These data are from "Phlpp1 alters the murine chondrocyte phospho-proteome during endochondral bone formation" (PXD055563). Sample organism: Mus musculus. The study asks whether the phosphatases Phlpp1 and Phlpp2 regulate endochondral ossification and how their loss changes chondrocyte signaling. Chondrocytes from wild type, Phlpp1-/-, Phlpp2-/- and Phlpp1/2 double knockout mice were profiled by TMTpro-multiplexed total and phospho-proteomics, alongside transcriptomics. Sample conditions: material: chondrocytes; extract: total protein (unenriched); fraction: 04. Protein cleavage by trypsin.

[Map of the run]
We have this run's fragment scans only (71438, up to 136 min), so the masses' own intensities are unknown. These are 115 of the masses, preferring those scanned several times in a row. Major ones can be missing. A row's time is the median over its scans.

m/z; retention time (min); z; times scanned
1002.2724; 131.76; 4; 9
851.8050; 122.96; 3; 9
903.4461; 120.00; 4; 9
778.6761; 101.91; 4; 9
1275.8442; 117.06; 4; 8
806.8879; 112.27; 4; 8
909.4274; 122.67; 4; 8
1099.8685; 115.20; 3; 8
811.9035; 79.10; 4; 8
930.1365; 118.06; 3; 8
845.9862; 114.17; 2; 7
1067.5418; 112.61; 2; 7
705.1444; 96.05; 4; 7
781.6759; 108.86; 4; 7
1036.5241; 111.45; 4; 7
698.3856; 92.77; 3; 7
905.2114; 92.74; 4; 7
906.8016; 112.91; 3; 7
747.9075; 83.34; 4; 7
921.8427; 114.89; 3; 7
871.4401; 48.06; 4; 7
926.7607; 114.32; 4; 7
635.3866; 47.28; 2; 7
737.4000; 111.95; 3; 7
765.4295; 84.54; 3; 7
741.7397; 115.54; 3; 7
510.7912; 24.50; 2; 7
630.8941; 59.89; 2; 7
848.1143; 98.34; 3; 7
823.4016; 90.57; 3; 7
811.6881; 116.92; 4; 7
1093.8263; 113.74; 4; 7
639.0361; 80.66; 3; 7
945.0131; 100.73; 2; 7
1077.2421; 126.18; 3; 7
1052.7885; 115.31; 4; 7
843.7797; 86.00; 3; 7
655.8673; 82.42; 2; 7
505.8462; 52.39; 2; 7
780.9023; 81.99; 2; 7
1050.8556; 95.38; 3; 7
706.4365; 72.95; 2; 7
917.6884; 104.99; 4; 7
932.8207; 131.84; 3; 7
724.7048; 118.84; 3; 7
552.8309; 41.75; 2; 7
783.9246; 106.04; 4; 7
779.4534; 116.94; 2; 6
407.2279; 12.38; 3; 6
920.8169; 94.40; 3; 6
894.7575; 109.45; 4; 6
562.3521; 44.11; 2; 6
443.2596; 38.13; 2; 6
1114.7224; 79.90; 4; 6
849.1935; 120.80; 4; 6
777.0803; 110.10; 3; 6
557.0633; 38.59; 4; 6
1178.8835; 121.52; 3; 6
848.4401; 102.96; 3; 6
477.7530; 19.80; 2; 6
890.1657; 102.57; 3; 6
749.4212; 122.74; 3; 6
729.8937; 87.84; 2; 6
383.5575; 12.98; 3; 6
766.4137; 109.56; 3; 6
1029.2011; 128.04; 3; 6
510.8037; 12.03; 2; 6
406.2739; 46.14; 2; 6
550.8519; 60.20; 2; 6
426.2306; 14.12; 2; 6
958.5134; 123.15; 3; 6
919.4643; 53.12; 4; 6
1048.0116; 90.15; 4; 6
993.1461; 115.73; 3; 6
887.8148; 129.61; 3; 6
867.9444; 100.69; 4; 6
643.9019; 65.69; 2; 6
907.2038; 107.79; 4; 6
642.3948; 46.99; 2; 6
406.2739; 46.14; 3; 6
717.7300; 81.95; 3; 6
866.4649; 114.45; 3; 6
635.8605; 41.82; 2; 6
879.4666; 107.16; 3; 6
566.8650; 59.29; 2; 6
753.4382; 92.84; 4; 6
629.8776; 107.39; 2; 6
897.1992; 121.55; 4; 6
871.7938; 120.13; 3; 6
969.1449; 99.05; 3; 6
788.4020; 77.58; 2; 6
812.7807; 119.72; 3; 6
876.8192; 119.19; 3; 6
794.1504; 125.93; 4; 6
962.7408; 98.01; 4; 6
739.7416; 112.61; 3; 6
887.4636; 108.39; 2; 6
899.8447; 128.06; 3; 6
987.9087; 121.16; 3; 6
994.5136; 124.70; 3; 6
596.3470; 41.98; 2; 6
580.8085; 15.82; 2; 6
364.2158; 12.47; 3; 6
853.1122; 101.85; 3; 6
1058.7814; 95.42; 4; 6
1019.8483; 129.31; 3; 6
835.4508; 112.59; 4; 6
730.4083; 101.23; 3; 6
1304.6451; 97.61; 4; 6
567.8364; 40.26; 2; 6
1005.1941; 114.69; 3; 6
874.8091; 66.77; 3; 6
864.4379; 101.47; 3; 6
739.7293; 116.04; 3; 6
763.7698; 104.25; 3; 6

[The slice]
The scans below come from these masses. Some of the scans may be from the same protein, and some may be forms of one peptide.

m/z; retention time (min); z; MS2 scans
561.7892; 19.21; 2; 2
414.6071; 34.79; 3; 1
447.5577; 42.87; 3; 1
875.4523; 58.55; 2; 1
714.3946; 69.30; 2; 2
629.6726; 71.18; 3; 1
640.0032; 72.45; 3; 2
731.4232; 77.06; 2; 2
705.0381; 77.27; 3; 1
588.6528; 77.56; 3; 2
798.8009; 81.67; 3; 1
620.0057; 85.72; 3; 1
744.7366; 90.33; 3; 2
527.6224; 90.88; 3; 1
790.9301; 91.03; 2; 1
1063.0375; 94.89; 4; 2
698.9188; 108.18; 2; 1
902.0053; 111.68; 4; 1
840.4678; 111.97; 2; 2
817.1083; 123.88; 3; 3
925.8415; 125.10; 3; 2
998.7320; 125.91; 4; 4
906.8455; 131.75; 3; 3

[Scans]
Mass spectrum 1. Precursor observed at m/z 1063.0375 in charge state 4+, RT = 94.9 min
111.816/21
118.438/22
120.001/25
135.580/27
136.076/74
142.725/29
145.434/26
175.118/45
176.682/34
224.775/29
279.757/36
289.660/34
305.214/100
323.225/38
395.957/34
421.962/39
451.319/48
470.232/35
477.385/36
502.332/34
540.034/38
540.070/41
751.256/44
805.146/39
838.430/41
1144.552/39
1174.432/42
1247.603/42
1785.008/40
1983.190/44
Leading candidate: not identified

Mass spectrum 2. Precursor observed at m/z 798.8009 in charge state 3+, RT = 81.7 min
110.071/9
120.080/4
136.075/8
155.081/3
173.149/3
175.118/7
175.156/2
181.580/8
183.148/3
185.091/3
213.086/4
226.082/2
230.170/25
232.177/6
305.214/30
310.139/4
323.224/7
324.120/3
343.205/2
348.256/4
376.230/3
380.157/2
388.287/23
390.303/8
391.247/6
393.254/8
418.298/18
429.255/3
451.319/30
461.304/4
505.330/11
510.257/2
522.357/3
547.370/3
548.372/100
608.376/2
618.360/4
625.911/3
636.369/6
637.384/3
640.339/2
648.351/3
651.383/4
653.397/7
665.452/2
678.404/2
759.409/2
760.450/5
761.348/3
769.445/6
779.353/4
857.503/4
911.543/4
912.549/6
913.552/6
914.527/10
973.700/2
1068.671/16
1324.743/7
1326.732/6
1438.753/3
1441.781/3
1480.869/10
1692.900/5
Leading candidate: (tmtpro)-LSMK(tmtpro)PLSDGPPDPK(tmtpro) - 99%
Identified fragments:
mz,ion
451.319,y1
548.372,y2
760.450,y4
857.503,y5
429.255,y5++
914.527,y6
1326.732,y10
418.298,b1
505.330,b2
636.369,b3
1068.671,b4
1480.869,b8
769.445,b9++
618.360,b3-H2O
390.303,a1
608.376,a3
155.081,int(GP)
185.091,int(PD-CO)
213.086,int(PD)
310.139,int(PPD)
651.383,int(SMK(tmtpro))
305.214,whole tag

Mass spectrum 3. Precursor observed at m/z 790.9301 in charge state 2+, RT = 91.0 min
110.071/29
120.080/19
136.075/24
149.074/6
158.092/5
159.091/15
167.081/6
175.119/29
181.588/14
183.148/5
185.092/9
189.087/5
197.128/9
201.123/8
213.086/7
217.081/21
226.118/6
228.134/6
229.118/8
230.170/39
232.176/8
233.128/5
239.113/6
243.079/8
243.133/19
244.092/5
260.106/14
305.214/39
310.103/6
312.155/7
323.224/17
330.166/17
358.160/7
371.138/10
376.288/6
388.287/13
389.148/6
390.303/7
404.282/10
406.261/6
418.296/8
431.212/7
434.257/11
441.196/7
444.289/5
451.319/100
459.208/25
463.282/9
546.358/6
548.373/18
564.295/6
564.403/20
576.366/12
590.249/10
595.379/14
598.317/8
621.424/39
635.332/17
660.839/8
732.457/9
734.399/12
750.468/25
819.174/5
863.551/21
Leading candidate: TDLEMQIEGLK(tmtpro) - 99%
Identified fragments:
mz,ion
451.319,y1
564.403,y2
621.424,y3
750.468,y4
863.551,y5
217.081,b2
330.166,b3
459.208,b4
590.249,b5
732.457,y4-H2O
312.155,b3-H2O
441.196,b4-H2O
189.087,a2
431.212,a4
358.160,int(DLE)
371.138,int(EMQ-H2O)
389.148,int(EMQ)
305.214,whole tag

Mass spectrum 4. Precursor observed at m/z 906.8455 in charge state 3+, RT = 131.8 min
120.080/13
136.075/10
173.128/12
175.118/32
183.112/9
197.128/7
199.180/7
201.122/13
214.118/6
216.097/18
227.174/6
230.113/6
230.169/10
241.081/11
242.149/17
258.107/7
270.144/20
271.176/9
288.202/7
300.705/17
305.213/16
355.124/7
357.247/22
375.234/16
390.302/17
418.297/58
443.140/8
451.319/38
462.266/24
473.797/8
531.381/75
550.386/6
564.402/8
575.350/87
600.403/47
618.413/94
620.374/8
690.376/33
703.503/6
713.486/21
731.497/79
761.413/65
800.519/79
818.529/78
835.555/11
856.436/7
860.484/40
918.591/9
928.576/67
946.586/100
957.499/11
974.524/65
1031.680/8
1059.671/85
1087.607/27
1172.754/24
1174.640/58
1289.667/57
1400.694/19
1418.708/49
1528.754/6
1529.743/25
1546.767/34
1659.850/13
Leading candidate: (tmtpro)-IISLSQLLQEDSLNVADLSSLR - 99%
Identified fragments:
mz,ion
175.118,y1
288.202,y2
375.234,y3
462.266,y4
575.350,y5
690.376,y6
761.413,y7
860.484,y8
974.524,y9
1087.607,y10
1174.640,y11
1289.667,y12
1418.708,y13
1546.767,y14
1659.850,y15
418.297,b1
531.381,b2
618.413,b3
731.497,b4
818.529,b5
946.586,b6
1059.671,b7
1172.754,b8
271.176,y2-NH3
957.499,y9-NH3
1400.694,y13-H2O
1528.754,y14-H2O
1529.743,y14-NH3
600.403,b3-H2O
713.486,b4-H2O
800.519,b5-H2O
928.576,b6-H2O
390.302,a1
703.503,a4
918.591,a6
1031.680,a7
173.128,int(IS-CO)
183.112,int(IS-H2O)
199.180,int(LL-CO)
201.122,int(IS)
214.118,int(NV)
216.097,int(SQ)
227.174,int(LL)
230.113,int(QE-CO)
242.149,int(QL)
258.107,int(QE)
305.213,whole tag

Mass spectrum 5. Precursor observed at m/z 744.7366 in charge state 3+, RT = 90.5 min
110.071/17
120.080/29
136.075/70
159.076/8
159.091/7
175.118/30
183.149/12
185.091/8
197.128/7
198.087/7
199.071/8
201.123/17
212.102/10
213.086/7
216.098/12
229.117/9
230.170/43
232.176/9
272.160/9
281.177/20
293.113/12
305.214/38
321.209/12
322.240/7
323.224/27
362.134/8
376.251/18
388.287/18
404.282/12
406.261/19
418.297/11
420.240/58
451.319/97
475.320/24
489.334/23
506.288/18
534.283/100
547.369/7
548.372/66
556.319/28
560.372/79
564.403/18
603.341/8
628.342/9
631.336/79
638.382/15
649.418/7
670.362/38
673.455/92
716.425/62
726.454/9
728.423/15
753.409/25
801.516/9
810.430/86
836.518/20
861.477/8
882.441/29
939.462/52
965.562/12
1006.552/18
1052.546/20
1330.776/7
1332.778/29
Leading candidate: (tmtpro)-ALAIYESQLGPDNPNVAR - 99%
Identified fragments:
mz,ion
175.118,y1
556.319,y5
670.362,y6
882.441,y8
939.462,y9
1052.546,y10
376.251,b1
489.334,b2
560.372,b3
673.455,b4
836.518,b5
965.562,b6
136.075,imm(Y)
305.214,whole tag

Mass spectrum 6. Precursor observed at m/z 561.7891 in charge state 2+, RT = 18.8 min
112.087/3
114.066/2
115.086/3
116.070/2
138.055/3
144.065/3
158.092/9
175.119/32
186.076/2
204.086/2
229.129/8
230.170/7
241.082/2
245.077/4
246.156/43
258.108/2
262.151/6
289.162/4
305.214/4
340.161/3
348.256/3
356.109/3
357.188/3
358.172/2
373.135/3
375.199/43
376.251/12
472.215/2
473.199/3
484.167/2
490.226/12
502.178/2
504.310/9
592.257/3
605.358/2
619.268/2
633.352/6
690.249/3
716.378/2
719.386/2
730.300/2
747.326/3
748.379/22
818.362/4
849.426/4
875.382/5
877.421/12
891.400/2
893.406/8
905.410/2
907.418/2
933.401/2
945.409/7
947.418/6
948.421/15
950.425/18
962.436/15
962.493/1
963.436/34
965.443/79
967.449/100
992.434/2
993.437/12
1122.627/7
Leading candidate: (tmtpro)-AQEDEAR - 99%
Identified fragments:
mz,ion
175.119,y1
246.156,y2
375.199,y3
490.226,y4
619.268,y5
747.326,y6
376.251,b1
504.310,b2
633.352,b3
748.379,b4
877.421,b5
158.092,y1-NH3
229.129,y2-NH3
357.188,y3-H2O
358.172,y3-NH3
472.215,y4-H2O
473.199,y4-NH3
730.300,y6-NH3
348.256,a1
605.358,a3
849.426,a5
373.135,int(QED)
502.178,int(QEDE)
112.087,imm(R-NH3)
305.214,whole tag

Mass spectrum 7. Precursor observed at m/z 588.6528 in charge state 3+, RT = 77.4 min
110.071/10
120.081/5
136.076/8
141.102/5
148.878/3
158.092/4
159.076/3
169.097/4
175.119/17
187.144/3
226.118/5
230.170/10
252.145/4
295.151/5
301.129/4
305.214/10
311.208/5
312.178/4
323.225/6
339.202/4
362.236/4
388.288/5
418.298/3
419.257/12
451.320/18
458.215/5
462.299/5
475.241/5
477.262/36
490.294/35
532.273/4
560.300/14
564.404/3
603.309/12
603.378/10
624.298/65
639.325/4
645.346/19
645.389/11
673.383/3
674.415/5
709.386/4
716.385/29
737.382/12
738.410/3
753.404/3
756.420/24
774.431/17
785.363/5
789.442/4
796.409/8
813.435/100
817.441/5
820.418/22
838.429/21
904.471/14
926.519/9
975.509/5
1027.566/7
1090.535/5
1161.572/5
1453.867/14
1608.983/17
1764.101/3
Leading candidate: (tmtpro)-GDM(ox)ITLPAGIYHR - 99%
Identified fragments:
mz,ion
175.119,y1
312.178,y2
475.241,y3
645.346,y5
716.385,y6
813.435,y7
926.519,y8
1027.566,y9
362.236,b1
477.262,b2
624.298,b3
737.382,b4
838.429,b5
158.092,y1-NH3
295.151,y2-NH3
458.215,y3-NH3
796.409,y7-NH3
560.300,b3-CH4SO
673.383,b4-CH4SO
774.431,b5-CH4SO
820.418,b5-H2O
709.386,a4
141.102,int(PA-CO)
169.097,int(PA)
226.118,int(PAG)
301.129,int(YH)
339.202,int(LPAG)
639.325,int(PAGIYH)
110.071,imm(H)
136.076,imm(Y)
305.214,whole tag

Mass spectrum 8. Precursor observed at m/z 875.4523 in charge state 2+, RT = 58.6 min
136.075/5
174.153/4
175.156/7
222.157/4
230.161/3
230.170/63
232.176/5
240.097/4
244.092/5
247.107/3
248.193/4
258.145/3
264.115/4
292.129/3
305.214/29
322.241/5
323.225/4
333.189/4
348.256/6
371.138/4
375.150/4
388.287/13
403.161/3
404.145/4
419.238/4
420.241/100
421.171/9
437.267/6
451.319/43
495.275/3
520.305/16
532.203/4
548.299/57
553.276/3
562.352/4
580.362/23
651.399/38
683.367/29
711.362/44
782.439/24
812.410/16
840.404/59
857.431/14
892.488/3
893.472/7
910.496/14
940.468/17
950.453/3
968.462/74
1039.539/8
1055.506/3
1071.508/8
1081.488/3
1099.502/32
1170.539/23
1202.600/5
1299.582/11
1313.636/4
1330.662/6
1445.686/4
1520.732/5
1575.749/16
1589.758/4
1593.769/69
Leading candidate: (tmtpro)-DQYEQMAEK(tmtpro) - 99%
Identified fragments:
mz,ion
451.319,y1
580.362,y2
651.399,y3
782.439,y4
910.496,y5
1039.539,y6
1202.600,y7
1330.662,y8
420.241,b1
548.299,b2
711.362,b3
840.404,b4
968.462,b5
1099.502,b6
1170.539,b7
1299.582,b8
562.352,y2-H2O
892.488,y5-H2O
893.472,y5-NH3
1313.636,y8-NH3
950.453,b5-H2O
1081.488,b6-H2O
520.305,a2
683.367,a3
812.410,a4
940.468,a5
1071.508,a6
292.129,int(QY)
403.161,int(QYE-H2O)
421.171,int(QYE)
136.075,imm(Y)
305.214,whole tag

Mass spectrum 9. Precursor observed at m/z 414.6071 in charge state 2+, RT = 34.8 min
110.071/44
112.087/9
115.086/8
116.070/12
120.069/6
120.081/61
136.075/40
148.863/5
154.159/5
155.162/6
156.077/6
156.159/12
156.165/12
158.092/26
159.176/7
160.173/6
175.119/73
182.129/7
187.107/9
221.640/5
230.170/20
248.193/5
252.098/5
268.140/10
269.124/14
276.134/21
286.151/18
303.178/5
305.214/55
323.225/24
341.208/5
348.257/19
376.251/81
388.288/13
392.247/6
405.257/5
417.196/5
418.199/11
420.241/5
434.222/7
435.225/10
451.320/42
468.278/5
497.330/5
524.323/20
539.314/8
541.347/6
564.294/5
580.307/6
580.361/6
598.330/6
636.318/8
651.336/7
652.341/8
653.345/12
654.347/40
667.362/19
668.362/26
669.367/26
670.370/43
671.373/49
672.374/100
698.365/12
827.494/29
Leading candidate: unidentified

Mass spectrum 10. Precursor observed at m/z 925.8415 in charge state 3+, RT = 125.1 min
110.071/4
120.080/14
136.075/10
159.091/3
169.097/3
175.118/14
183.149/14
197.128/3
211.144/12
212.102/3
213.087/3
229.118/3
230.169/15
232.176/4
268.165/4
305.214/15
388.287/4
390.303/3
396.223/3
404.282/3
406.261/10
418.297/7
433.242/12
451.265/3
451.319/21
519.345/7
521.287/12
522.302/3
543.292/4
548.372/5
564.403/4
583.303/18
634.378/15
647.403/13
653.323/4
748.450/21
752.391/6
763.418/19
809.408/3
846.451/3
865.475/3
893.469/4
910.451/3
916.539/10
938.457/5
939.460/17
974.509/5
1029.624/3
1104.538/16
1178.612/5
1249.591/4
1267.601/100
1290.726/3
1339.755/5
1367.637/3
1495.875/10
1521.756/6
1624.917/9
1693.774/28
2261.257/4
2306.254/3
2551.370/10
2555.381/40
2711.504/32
Leading candidate: (tmtpro)-TDLEM(ox)QIEGLK(tmtpro)EELAYLR - 99%
Identified fragments:
mz,ion
175.118,y1
451.265,y3
522.302,y4
893.469,y7
1495.875,y10
1624.917,y11
406.261,b1
521.287,b2
763.418,b4
910.451,b5
2306.254,y17-CH4SO
846.451,b5-CH4SO
974.509,b6-CH4SO
2261.257,b15-CH4SO
136.075,imm(Y)
305.214,whole tag

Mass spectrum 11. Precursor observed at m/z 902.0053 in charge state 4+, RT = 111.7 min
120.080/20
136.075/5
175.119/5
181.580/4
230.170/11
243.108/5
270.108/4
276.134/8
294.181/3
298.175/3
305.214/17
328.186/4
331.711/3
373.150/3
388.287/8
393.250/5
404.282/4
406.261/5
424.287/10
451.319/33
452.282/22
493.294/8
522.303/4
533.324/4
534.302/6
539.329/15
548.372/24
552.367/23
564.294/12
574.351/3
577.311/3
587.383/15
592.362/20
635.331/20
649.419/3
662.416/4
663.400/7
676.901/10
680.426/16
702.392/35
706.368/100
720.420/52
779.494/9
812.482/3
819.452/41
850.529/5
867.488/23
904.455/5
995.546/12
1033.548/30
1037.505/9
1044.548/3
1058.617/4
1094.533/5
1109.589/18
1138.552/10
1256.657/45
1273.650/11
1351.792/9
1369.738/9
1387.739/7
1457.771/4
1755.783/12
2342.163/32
Leading candidate: (tmtpro)-TSVQFQNFLPTVVHPGDLQTQLAVQTK(tmtpro) - 99%
Identified fragments:
mz,ion
451.319,y1
552.367,y2
680.426,y3
779.494,y4
850.529,y5
406.261,b1
493.294,b2
592.362,b3
720.420,b4
867.488,b5
995.546,b6
1109.589,b7
1256.657,b8
1369.738,b9
662.416,y3-H2O
663.400,y3-NH3
331.711,y3-H2O++
574.351,b3-H2O
270.108,int(PGD)
298.175,int(PTV)
534.302,int(PTVVH)
120.080,imm(F)
305.214,whole tag
Probably co-isolated: (tmtpro)-SGDAAIVDMVPGK(tmtpro)PMC(cam)VESFSDYPPLGR, charge 4, m/z 901.71; its peaks: y1 175.119, y5 539.329, b3 564.294, b4 635.331, y6 702.392, b5 706.368, b6 819.452, y8 904.455, b8 1033.548, y10 1138.552

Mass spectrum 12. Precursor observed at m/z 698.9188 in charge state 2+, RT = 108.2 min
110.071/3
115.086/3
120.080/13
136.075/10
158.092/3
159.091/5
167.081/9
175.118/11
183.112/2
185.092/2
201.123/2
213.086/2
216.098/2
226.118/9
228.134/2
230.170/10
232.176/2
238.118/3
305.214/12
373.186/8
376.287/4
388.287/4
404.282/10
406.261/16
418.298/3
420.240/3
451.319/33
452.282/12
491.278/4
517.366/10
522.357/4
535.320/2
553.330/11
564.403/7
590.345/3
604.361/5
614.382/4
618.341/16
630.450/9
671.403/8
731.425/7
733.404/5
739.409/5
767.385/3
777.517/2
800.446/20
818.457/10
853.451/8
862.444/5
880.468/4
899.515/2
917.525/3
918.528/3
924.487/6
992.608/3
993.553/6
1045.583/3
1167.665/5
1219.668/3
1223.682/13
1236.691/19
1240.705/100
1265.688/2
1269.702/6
Leading candidate: (tmtpro)-VLIFSQMVR - 99%
Identified fragments:
mz,ion
175.118,y1
767.385,y6
880.468,y7
993.553,y8
404.282,b1
517.366,b2
630.450,b3
777.517,b4
992.608,b6
158.092,y1-NH3
376.287,a1
120.080,imm(F)
305.214,whole tag

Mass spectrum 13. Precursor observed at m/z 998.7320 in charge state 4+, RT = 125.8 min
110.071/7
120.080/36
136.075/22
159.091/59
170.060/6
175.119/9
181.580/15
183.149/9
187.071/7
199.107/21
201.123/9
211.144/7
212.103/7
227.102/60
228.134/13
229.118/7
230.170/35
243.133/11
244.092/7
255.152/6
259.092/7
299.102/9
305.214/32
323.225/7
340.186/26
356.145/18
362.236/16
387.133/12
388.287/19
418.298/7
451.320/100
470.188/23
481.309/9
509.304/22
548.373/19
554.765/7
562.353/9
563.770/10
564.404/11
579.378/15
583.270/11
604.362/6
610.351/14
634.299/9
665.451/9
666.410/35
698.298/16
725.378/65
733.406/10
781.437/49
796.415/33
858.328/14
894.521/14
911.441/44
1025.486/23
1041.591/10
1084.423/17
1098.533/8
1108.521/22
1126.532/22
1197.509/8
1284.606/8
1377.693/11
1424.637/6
Leading candidate: (tmtpro)-GFTDADNTWEPEENLDC(cam)PELIEAFLN(deam)SQK(tmtpro) - 99%
Identified fragments:
mz,ion
451.320,y1
579.378,y2
666.410,y3
781.437,y4
894.521,y5
1041.591,y6
362.236,b1
509.304,b2
610.351,b3
725.378,b4
796.415,b5
911.441,b6
1025.486,b7
1126.532,b8
562.353,y2-NH3
1108.521,b8-H2O
1424.637,b10-NH3
481.309,a2
1098.533,a8
187.071,int(DA)
199.107,int(EP-CO)
201.123,int(LD-CO)
227.102,int(EP)
228.134,int(NL)
229.118,int(LD)
243.133,int(EL)
244.092,int(EN)
259.092,int(EE)
340.186,int(PEL)
356.145,int(EPE)
387.133,int(C(cam)PE)
470.188,int(PEEN)
583.270,int(PEENL)
698.298,int(PEENLD)
120.080,imm(F)
159.091,imm(W)
305.214,whole tag

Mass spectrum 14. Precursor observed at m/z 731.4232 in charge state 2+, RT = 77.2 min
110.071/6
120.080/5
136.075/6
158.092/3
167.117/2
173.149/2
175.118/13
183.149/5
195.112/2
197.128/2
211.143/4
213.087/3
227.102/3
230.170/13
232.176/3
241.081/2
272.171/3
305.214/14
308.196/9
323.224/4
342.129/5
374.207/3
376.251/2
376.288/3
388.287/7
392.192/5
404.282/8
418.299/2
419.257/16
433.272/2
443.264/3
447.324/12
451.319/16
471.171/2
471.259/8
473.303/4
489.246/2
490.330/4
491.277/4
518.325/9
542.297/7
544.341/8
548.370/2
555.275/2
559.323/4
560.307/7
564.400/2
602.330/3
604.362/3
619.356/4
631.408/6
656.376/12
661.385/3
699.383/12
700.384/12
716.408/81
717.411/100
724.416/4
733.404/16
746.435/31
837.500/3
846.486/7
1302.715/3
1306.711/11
Leading candidate: (tmtpro)-NVIDPPIYAR - 85%; else anything else - 15%
Identified fragments:
mz,ion
175.118,y1
619.356,y5
716.408,y6
419.257,b1
518.325,b2
631.408,b3
746.435,b4
158.092,y1-NH3
392.192,y3-NH3
602.330,y5-NH3
699.383,y6-NH3
490.330,a2
308.196,int(PPI)
374.207,int(PIY)
471.259,int(PPIY)
542.297,int(PPIYA)
136.075,imm(Y)
305.214,whole tag

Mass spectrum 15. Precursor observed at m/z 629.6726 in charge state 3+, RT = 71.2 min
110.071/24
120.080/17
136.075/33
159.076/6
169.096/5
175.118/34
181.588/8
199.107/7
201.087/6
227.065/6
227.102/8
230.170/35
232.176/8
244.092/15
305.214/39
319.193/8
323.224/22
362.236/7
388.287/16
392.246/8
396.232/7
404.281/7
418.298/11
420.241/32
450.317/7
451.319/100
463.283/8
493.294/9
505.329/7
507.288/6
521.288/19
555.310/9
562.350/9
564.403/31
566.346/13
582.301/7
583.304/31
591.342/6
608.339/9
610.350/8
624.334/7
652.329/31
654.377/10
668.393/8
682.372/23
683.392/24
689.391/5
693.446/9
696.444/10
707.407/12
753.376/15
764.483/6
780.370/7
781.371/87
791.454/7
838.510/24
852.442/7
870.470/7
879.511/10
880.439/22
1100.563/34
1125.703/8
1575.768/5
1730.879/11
Leading candidate: (tmtpro)-SEMEVQDAELK(tmtpro) - 99%
Identified fragments:
mz,ion
451.319,y1
564.403,y2
693.446,y3
764.483,y4
879.511,y5
392.246,b1
521.288,b2
652.329,b3
781.371,b4
880.439,b5
493.294,a2
624.334,a3
753.376,a4
852.442,a5
305.214,whole tag

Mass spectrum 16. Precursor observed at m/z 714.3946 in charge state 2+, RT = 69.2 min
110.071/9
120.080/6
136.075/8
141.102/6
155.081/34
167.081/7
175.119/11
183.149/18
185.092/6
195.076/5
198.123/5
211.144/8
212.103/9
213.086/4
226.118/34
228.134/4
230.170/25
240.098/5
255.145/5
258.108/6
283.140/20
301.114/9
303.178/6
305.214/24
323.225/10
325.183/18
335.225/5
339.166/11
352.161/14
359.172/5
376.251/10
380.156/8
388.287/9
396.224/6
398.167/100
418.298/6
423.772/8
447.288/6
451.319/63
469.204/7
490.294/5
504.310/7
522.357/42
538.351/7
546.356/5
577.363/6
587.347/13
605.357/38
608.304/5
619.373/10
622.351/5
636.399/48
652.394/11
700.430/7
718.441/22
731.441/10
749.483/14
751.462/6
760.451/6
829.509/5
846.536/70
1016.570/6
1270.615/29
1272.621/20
Leading candidate: (ac)-AAPGAGDPLNAK(tmtpro) - 99%
Identified fragments:
mz,ion
451.319,y1
522.357,y2
636.399,y3
749.483,y4
846.536,y5
622.351,y10++
185.092,b2
339.166,b4
619.373,y3-NH3
829.509,y5-NH3
167.081,b2-H2O
226.118,int(APG)
283.140,int(PGAG)
301.114,int(GAGD)
396.224,int(PLNA)
398.167,int(PGAGD)
305.214,whole tag

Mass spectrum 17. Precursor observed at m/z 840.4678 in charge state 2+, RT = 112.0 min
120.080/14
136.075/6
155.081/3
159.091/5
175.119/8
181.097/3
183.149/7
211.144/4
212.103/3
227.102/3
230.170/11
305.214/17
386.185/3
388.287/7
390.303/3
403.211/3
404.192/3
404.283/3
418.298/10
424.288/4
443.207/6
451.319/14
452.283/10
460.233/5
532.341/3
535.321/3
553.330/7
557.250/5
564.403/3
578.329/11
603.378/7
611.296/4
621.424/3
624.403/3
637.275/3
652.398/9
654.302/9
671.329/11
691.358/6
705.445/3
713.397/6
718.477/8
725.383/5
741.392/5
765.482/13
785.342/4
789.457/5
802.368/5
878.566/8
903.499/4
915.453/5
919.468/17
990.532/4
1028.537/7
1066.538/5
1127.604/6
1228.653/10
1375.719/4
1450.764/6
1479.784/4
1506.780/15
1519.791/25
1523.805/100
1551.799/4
Leading candidate: (tmtpro)-FTVLLMPNGPMR - 99%
Identified fragments:
mz,ion
175.119,y1
403.211,y3
460.233,y4
671.329,y6
802.368,y7
915.453,y8
1028.537,y9
1127.604,y10
1228.653,y11
452.283,b1
553.330,b2
652.398,b3
765.482,b4
878.566,b5
386.185,y3-NH3
443.207,y4-NH3
557.250,y5-NH3
654.302,y6-NH3
785.342,y7-NH3
535.321,b2-H2O
424.288,a1
624.403,a3
120.080,imm(F)
305.214,whole tag
Probably co-isolated: (tmtpro)-INAWNSPTLPIYEPGLK(tmtpro), charge 3, m/z 841.15; its peaks: y1 451.319, b2 532.341, y2 564.403, b3 603.378, y3 621.424, y4 718.477, b4 789.457, b5 903.499, b6 990.532

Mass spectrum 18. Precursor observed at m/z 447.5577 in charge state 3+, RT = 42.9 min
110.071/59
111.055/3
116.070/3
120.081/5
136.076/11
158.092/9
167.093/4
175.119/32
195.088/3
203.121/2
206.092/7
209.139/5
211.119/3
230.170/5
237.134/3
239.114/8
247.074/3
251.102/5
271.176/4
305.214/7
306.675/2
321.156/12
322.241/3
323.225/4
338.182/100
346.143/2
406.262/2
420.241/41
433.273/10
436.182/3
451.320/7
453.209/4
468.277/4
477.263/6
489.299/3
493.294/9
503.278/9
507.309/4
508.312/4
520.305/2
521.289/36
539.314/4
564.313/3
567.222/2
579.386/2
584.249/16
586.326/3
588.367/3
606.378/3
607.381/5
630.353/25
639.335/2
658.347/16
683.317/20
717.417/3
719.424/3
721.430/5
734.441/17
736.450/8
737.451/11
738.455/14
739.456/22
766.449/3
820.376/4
Leading candidate: (tmtpro)-DTHVMDYR - 99%
Identified fragments:
mz,ion
175.119,y1
338.182,y2
453.209,y3
584.249,y4
683.317,y5
820.376,y6
420.241,b1
521.289,b2
658.347,b3
158.092,y1-NH3
321.156,y2-NH3
436.182,y3-NH3
567.222,y4-NH3
503.278,b2-H2O
493.294,a2
630.353,a3
209.139,int(HV-CO)
211.119,int(TH-CO)
237.134,int(HV)
239.114,int(TH)
247.074,int(MD)
346.143,int(VMD)
110.071,imm(H)
136.076,imm(Y)
305.214,whole tag

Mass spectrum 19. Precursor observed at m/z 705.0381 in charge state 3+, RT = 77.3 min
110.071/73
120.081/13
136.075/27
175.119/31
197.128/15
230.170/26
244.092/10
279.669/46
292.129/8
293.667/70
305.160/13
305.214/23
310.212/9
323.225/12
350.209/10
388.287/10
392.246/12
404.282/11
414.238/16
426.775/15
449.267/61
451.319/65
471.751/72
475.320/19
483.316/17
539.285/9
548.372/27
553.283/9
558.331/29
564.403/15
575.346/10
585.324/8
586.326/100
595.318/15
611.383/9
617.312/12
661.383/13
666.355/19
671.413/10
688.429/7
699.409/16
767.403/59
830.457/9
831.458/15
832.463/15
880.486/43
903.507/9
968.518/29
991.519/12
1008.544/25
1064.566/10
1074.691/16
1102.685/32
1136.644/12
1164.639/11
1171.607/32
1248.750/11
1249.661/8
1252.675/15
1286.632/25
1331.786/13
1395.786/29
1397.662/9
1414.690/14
Leading candidate: (tmtpro)-SGHIQDYQITASSVFR - 99%
Identified fragments:
mz,ion
175.119,y1
595.318,y5
666.355,y6
767.403,y7
880.486,y8
1008.544,y9
1171.607,y10
1286.632,y11
1414.690,y12
392.246,b1
449.267,b2
586.326,b3
293.667,b3++
699.409,b4
350.209,b4++
414.238,b5++
471.751,b6++
553.283,b7++
617.312,b8++
305.160,y2-NH3
991.519,y9-NH3
1397.662,y12-NH3
558.331,a3
671.413,a4
244.092,int(QD)
292.129,int(YQ)
110.071,imm(H)
120.081,imm(F)
136.075,imm(Y)
305.214,whole tag

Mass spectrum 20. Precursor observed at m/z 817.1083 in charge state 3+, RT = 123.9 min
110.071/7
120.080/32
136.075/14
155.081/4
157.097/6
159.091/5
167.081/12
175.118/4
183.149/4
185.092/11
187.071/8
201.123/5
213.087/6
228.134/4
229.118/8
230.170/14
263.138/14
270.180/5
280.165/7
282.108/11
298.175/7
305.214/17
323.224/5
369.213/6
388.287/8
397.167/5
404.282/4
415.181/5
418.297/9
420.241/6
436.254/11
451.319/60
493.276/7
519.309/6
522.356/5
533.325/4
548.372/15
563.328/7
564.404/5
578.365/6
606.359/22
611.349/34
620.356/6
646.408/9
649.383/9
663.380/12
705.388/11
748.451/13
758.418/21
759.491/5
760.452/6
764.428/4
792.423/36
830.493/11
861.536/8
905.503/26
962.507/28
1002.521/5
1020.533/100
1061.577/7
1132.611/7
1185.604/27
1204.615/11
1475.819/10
Leading candidate: (tmtpro)-MGIGELDPSIAVGFFC(cam)K(tmtpro) - 99%
Identified fragments:
mz,ion
451.319,y1
611.349,y2
758.418,y3
962.507,y5
1061.577,y6
1132.611,y7
436.254,b1
493.276,b2
606.359,b3
663.380,b4
792.423,b5
905.503,b6
1020.533,b7
1204.615,b9
1002.521,b7-H2O
578.365,a3
764.428,a5
157.097,int(VG)
167.081,int(PS-H2O)
185.092,int(PS)
187.071,int(GE)
201.123,int(SI)
213.087,int(DP)
228.134,int(GIG)
229.118,int(LD)
280.165,int(PSI-H2O)
298.175,int(PSI)
369.213,int(PSIA)
415.181,int(GELD)
120.080,imm(F)
305.214,whole tag

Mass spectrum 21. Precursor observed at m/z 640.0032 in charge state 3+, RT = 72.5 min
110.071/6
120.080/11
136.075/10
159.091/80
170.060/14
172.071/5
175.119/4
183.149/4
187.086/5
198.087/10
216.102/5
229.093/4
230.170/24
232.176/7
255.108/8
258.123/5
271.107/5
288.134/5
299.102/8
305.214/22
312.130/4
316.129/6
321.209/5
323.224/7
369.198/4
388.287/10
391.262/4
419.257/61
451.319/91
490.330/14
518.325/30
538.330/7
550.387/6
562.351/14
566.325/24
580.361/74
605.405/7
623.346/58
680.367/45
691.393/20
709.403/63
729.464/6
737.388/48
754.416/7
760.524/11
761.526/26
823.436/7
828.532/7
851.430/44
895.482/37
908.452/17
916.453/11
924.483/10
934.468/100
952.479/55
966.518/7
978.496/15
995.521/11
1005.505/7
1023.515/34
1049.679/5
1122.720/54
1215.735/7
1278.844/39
Leading candidate: (tmtpro)-NFGGGNTAWEEK(tmtpro) - 99%
Identified fragments:
mz,ion
451.319,y1
580.361,y2
709.403,y3
895.482,y4
966.518,y5
419.257,b1
566.325,b2
623.346,b3
680.367,b4
737.388,b5
851.430,b6
952.479,b7
1023.515,b8
562.351,y2-H2O
691.393,y3-H2O
934.468,b7-H2O
1005.505,b8-H2O
391.262,a1
538.330,a2
823.436,a6
924.483,a7
995.521,a8
172.071,int(GN)
229.093,int(GGN)
258.123,int(AW)
288.134,int(WE-CO)
316.129,int(WE)
120.080,imm(F)
159.091,imm(W)
305.214,whole tag

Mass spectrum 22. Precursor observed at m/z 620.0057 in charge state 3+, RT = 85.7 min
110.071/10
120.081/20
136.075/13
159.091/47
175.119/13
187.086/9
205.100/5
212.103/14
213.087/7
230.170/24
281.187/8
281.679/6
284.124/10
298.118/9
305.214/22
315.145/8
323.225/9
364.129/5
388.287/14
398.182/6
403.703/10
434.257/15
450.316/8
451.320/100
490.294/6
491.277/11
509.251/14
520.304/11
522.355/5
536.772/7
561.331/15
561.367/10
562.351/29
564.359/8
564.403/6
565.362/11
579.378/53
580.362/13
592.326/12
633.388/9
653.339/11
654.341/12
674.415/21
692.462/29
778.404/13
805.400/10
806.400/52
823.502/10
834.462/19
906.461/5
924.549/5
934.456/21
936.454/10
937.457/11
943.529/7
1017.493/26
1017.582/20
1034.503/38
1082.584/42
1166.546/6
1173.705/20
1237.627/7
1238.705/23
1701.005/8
Leading candidate: (tmtpro)-EGEWQTMIQK(tmtpro) - 99%
Identified fragments:
mz,ion
451.320,y1
579.378,y2
692.462,y3
823.502,y4
924.549,y5
434.257,b1
491.277,b2
806.400,b4
934.456,b5
1166.546,b7
561.367,y2-H2O
562.351,y2-NH3
281.679,y2-NH3++
1017.493,b6-H2O
592.326,a3
778.404,a4
906.461,a5
315.145,int(WQ)
159.091,imm(W)
305.214,whole tag

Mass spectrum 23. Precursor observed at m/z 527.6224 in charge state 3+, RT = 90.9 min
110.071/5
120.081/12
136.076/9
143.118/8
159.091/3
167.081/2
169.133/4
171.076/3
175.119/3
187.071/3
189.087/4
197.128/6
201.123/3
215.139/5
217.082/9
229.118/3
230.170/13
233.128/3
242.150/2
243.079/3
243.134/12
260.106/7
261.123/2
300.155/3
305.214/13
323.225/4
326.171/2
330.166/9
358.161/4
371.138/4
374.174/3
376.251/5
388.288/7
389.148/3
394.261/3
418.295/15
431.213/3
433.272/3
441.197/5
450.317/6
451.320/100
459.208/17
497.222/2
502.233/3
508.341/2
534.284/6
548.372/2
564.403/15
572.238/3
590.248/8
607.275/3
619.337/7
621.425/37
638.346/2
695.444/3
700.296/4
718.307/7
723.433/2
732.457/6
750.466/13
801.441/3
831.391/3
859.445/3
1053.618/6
Same neutral mass as scan 3, in a different charge state and at about the same time. Shared peaks include scan 3's b2, b3, b4, b5, y1, y2, y3 and y4.
Leading candidate: TDLEMQIEGLK(tmtpro) - 99%
Identified fragments:
mz,ion
451.320,y1
564.403,y2
621.425,y3
750.466,y4
217.082,b2
330.166,b3
459.208,b4
590.248,b5
718.307,b6
831.391,b7
732.457,y4-H2O
441.197,b4-H2O
572.238,b5-H2O
700.296,b6-H2O
189.087,a2
431.213,a4
187.071,int(EG)
201.123,int(DL-CO)
215.139,int(LE-CO)
229.118,int(DL)
242.150,int(QI)
243.134,int(LE)
260.106,int(MQ)
300.155,int(IEG)
358.161,int(DLE)
371.138,int(EMQ-H2O)
374.174,int(LEM)
389.148,int(EMQ)
502.233,int(LEMQ)
305.214,whole tag

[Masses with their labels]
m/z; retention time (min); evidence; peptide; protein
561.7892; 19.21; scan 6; (tmtpro)-AQEDEAR; Nherf2
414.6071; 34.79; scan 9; no label; -
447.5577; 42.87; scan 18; (tmtpro)-DTHVMDYR; Psme2
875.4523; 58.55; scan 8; (tmtpro)-DQYEQMAEK(tmtpro); KRT16 of Homo sapiens (or a close relative), a contaminant
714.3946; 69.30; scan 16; (ac)-AAPGAGDPLNAK(tmtpro); Coa3
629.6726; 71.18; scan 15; (tmtpro)-SEMEVQDAELK(tmtpro); Pa2g4
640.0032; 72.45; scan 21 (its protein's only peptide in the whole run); (tmtpro)-NFGGGNTAWEEK(tmtpro); Creld2 (rests on one peptide)
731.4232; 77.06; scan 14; (tmtpro)-NVIDPPIYAR; Edil3
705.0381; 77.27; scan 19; (tmtpro)-SGHIQDYQITASSVFR; Edil3
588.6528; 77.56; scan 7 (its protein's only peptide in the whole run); (tmtpro)-GDM(ox)ITLPAGIYHR; Adi1 (rests on one peptide)
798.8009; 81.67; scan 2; (tmtpro)-LSMK(tmtpro)PLSDGPPDPK(tmtpro); Arfgef1
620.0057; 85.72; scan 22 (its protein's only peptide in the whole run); (tmtpro)-EGEWQTMIQK(tmtpro); Ranbp9 (rests on one peptide)
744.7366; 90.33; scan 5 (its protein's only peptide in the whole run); (tmtpro)-ALAIYESQLGPDNPNVAR; Klc4 (rests on one peptide)
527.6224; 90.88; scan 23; TDLEMQIEGLK(tmtpro); KRT16 of Homo sapiens (or a close relative), a contaminant
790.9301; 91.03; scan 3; TDLEMQIEGLK(tmtpro); KRT16 of Homo sapiens (or a close relative), a contaminant
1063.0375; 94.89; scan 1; no label; -
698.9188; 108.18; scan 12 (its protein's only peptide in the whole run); (tmtpro)-VLIFSQMVR; Chd1 (or a close relative) (rests on one peptide)
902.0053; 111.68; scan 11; (tmtpro)-TSVQFQNFLPTVVHPGDLQTQLAVQTK(tmtpro); Ap2a1
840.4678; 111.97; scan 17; (tmtpro)-FTVLLMPNGPMR; Pa2g4
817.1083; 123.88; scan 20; (tmtpro)-MGIGELDPSIAVGFFC(cam)K(tmtpro); Atg4b
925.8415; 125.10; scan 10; (tmtpro)-TDLEM(ox)QIEGLK(tmtpro)EELAYLR; KRT16 of Homo sapiens (or a close relative), a contaminant
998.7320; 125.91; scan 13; (tmtpro)-GFTDADNTWEPEENLDC(cam)PELIEAFLN(deam)SQK(tmtpro); a variant or close relative of Cbx3
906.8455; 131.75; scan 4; (tmtpro)-IISLSQLLQEDSLNVADLSSLR; Psme2

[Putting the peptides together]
- Scans 3, 8, 10 and 23: 3 peptides of Keratin, type I cytoskeletal 16 (KRT16, P08779, Homo sapiens), a common contaminant. These scans cover residues 235-252 and 291-299 of its 473 residues.
- Scans 4 and 18: 2 peptides of Proteasome activator complex subunit 2 (Psme2, P97372). These scans cover residues 40-61 and 181-188 of its 239 residues.
- Scans 14 and 19: 2 peptides of EGF-like repeat and discoidin I-like domain-containing protein 3 (Edil3, O35474). These scans cover residues 327-342 and 445-454 of its 480 residues.
- Scans 15 and 17: 2 peptides of Proliferation-associated protein 2G4 (Pa2g4, P50580). These scans cover residues 321-332 and 345-355 of its 394 residues.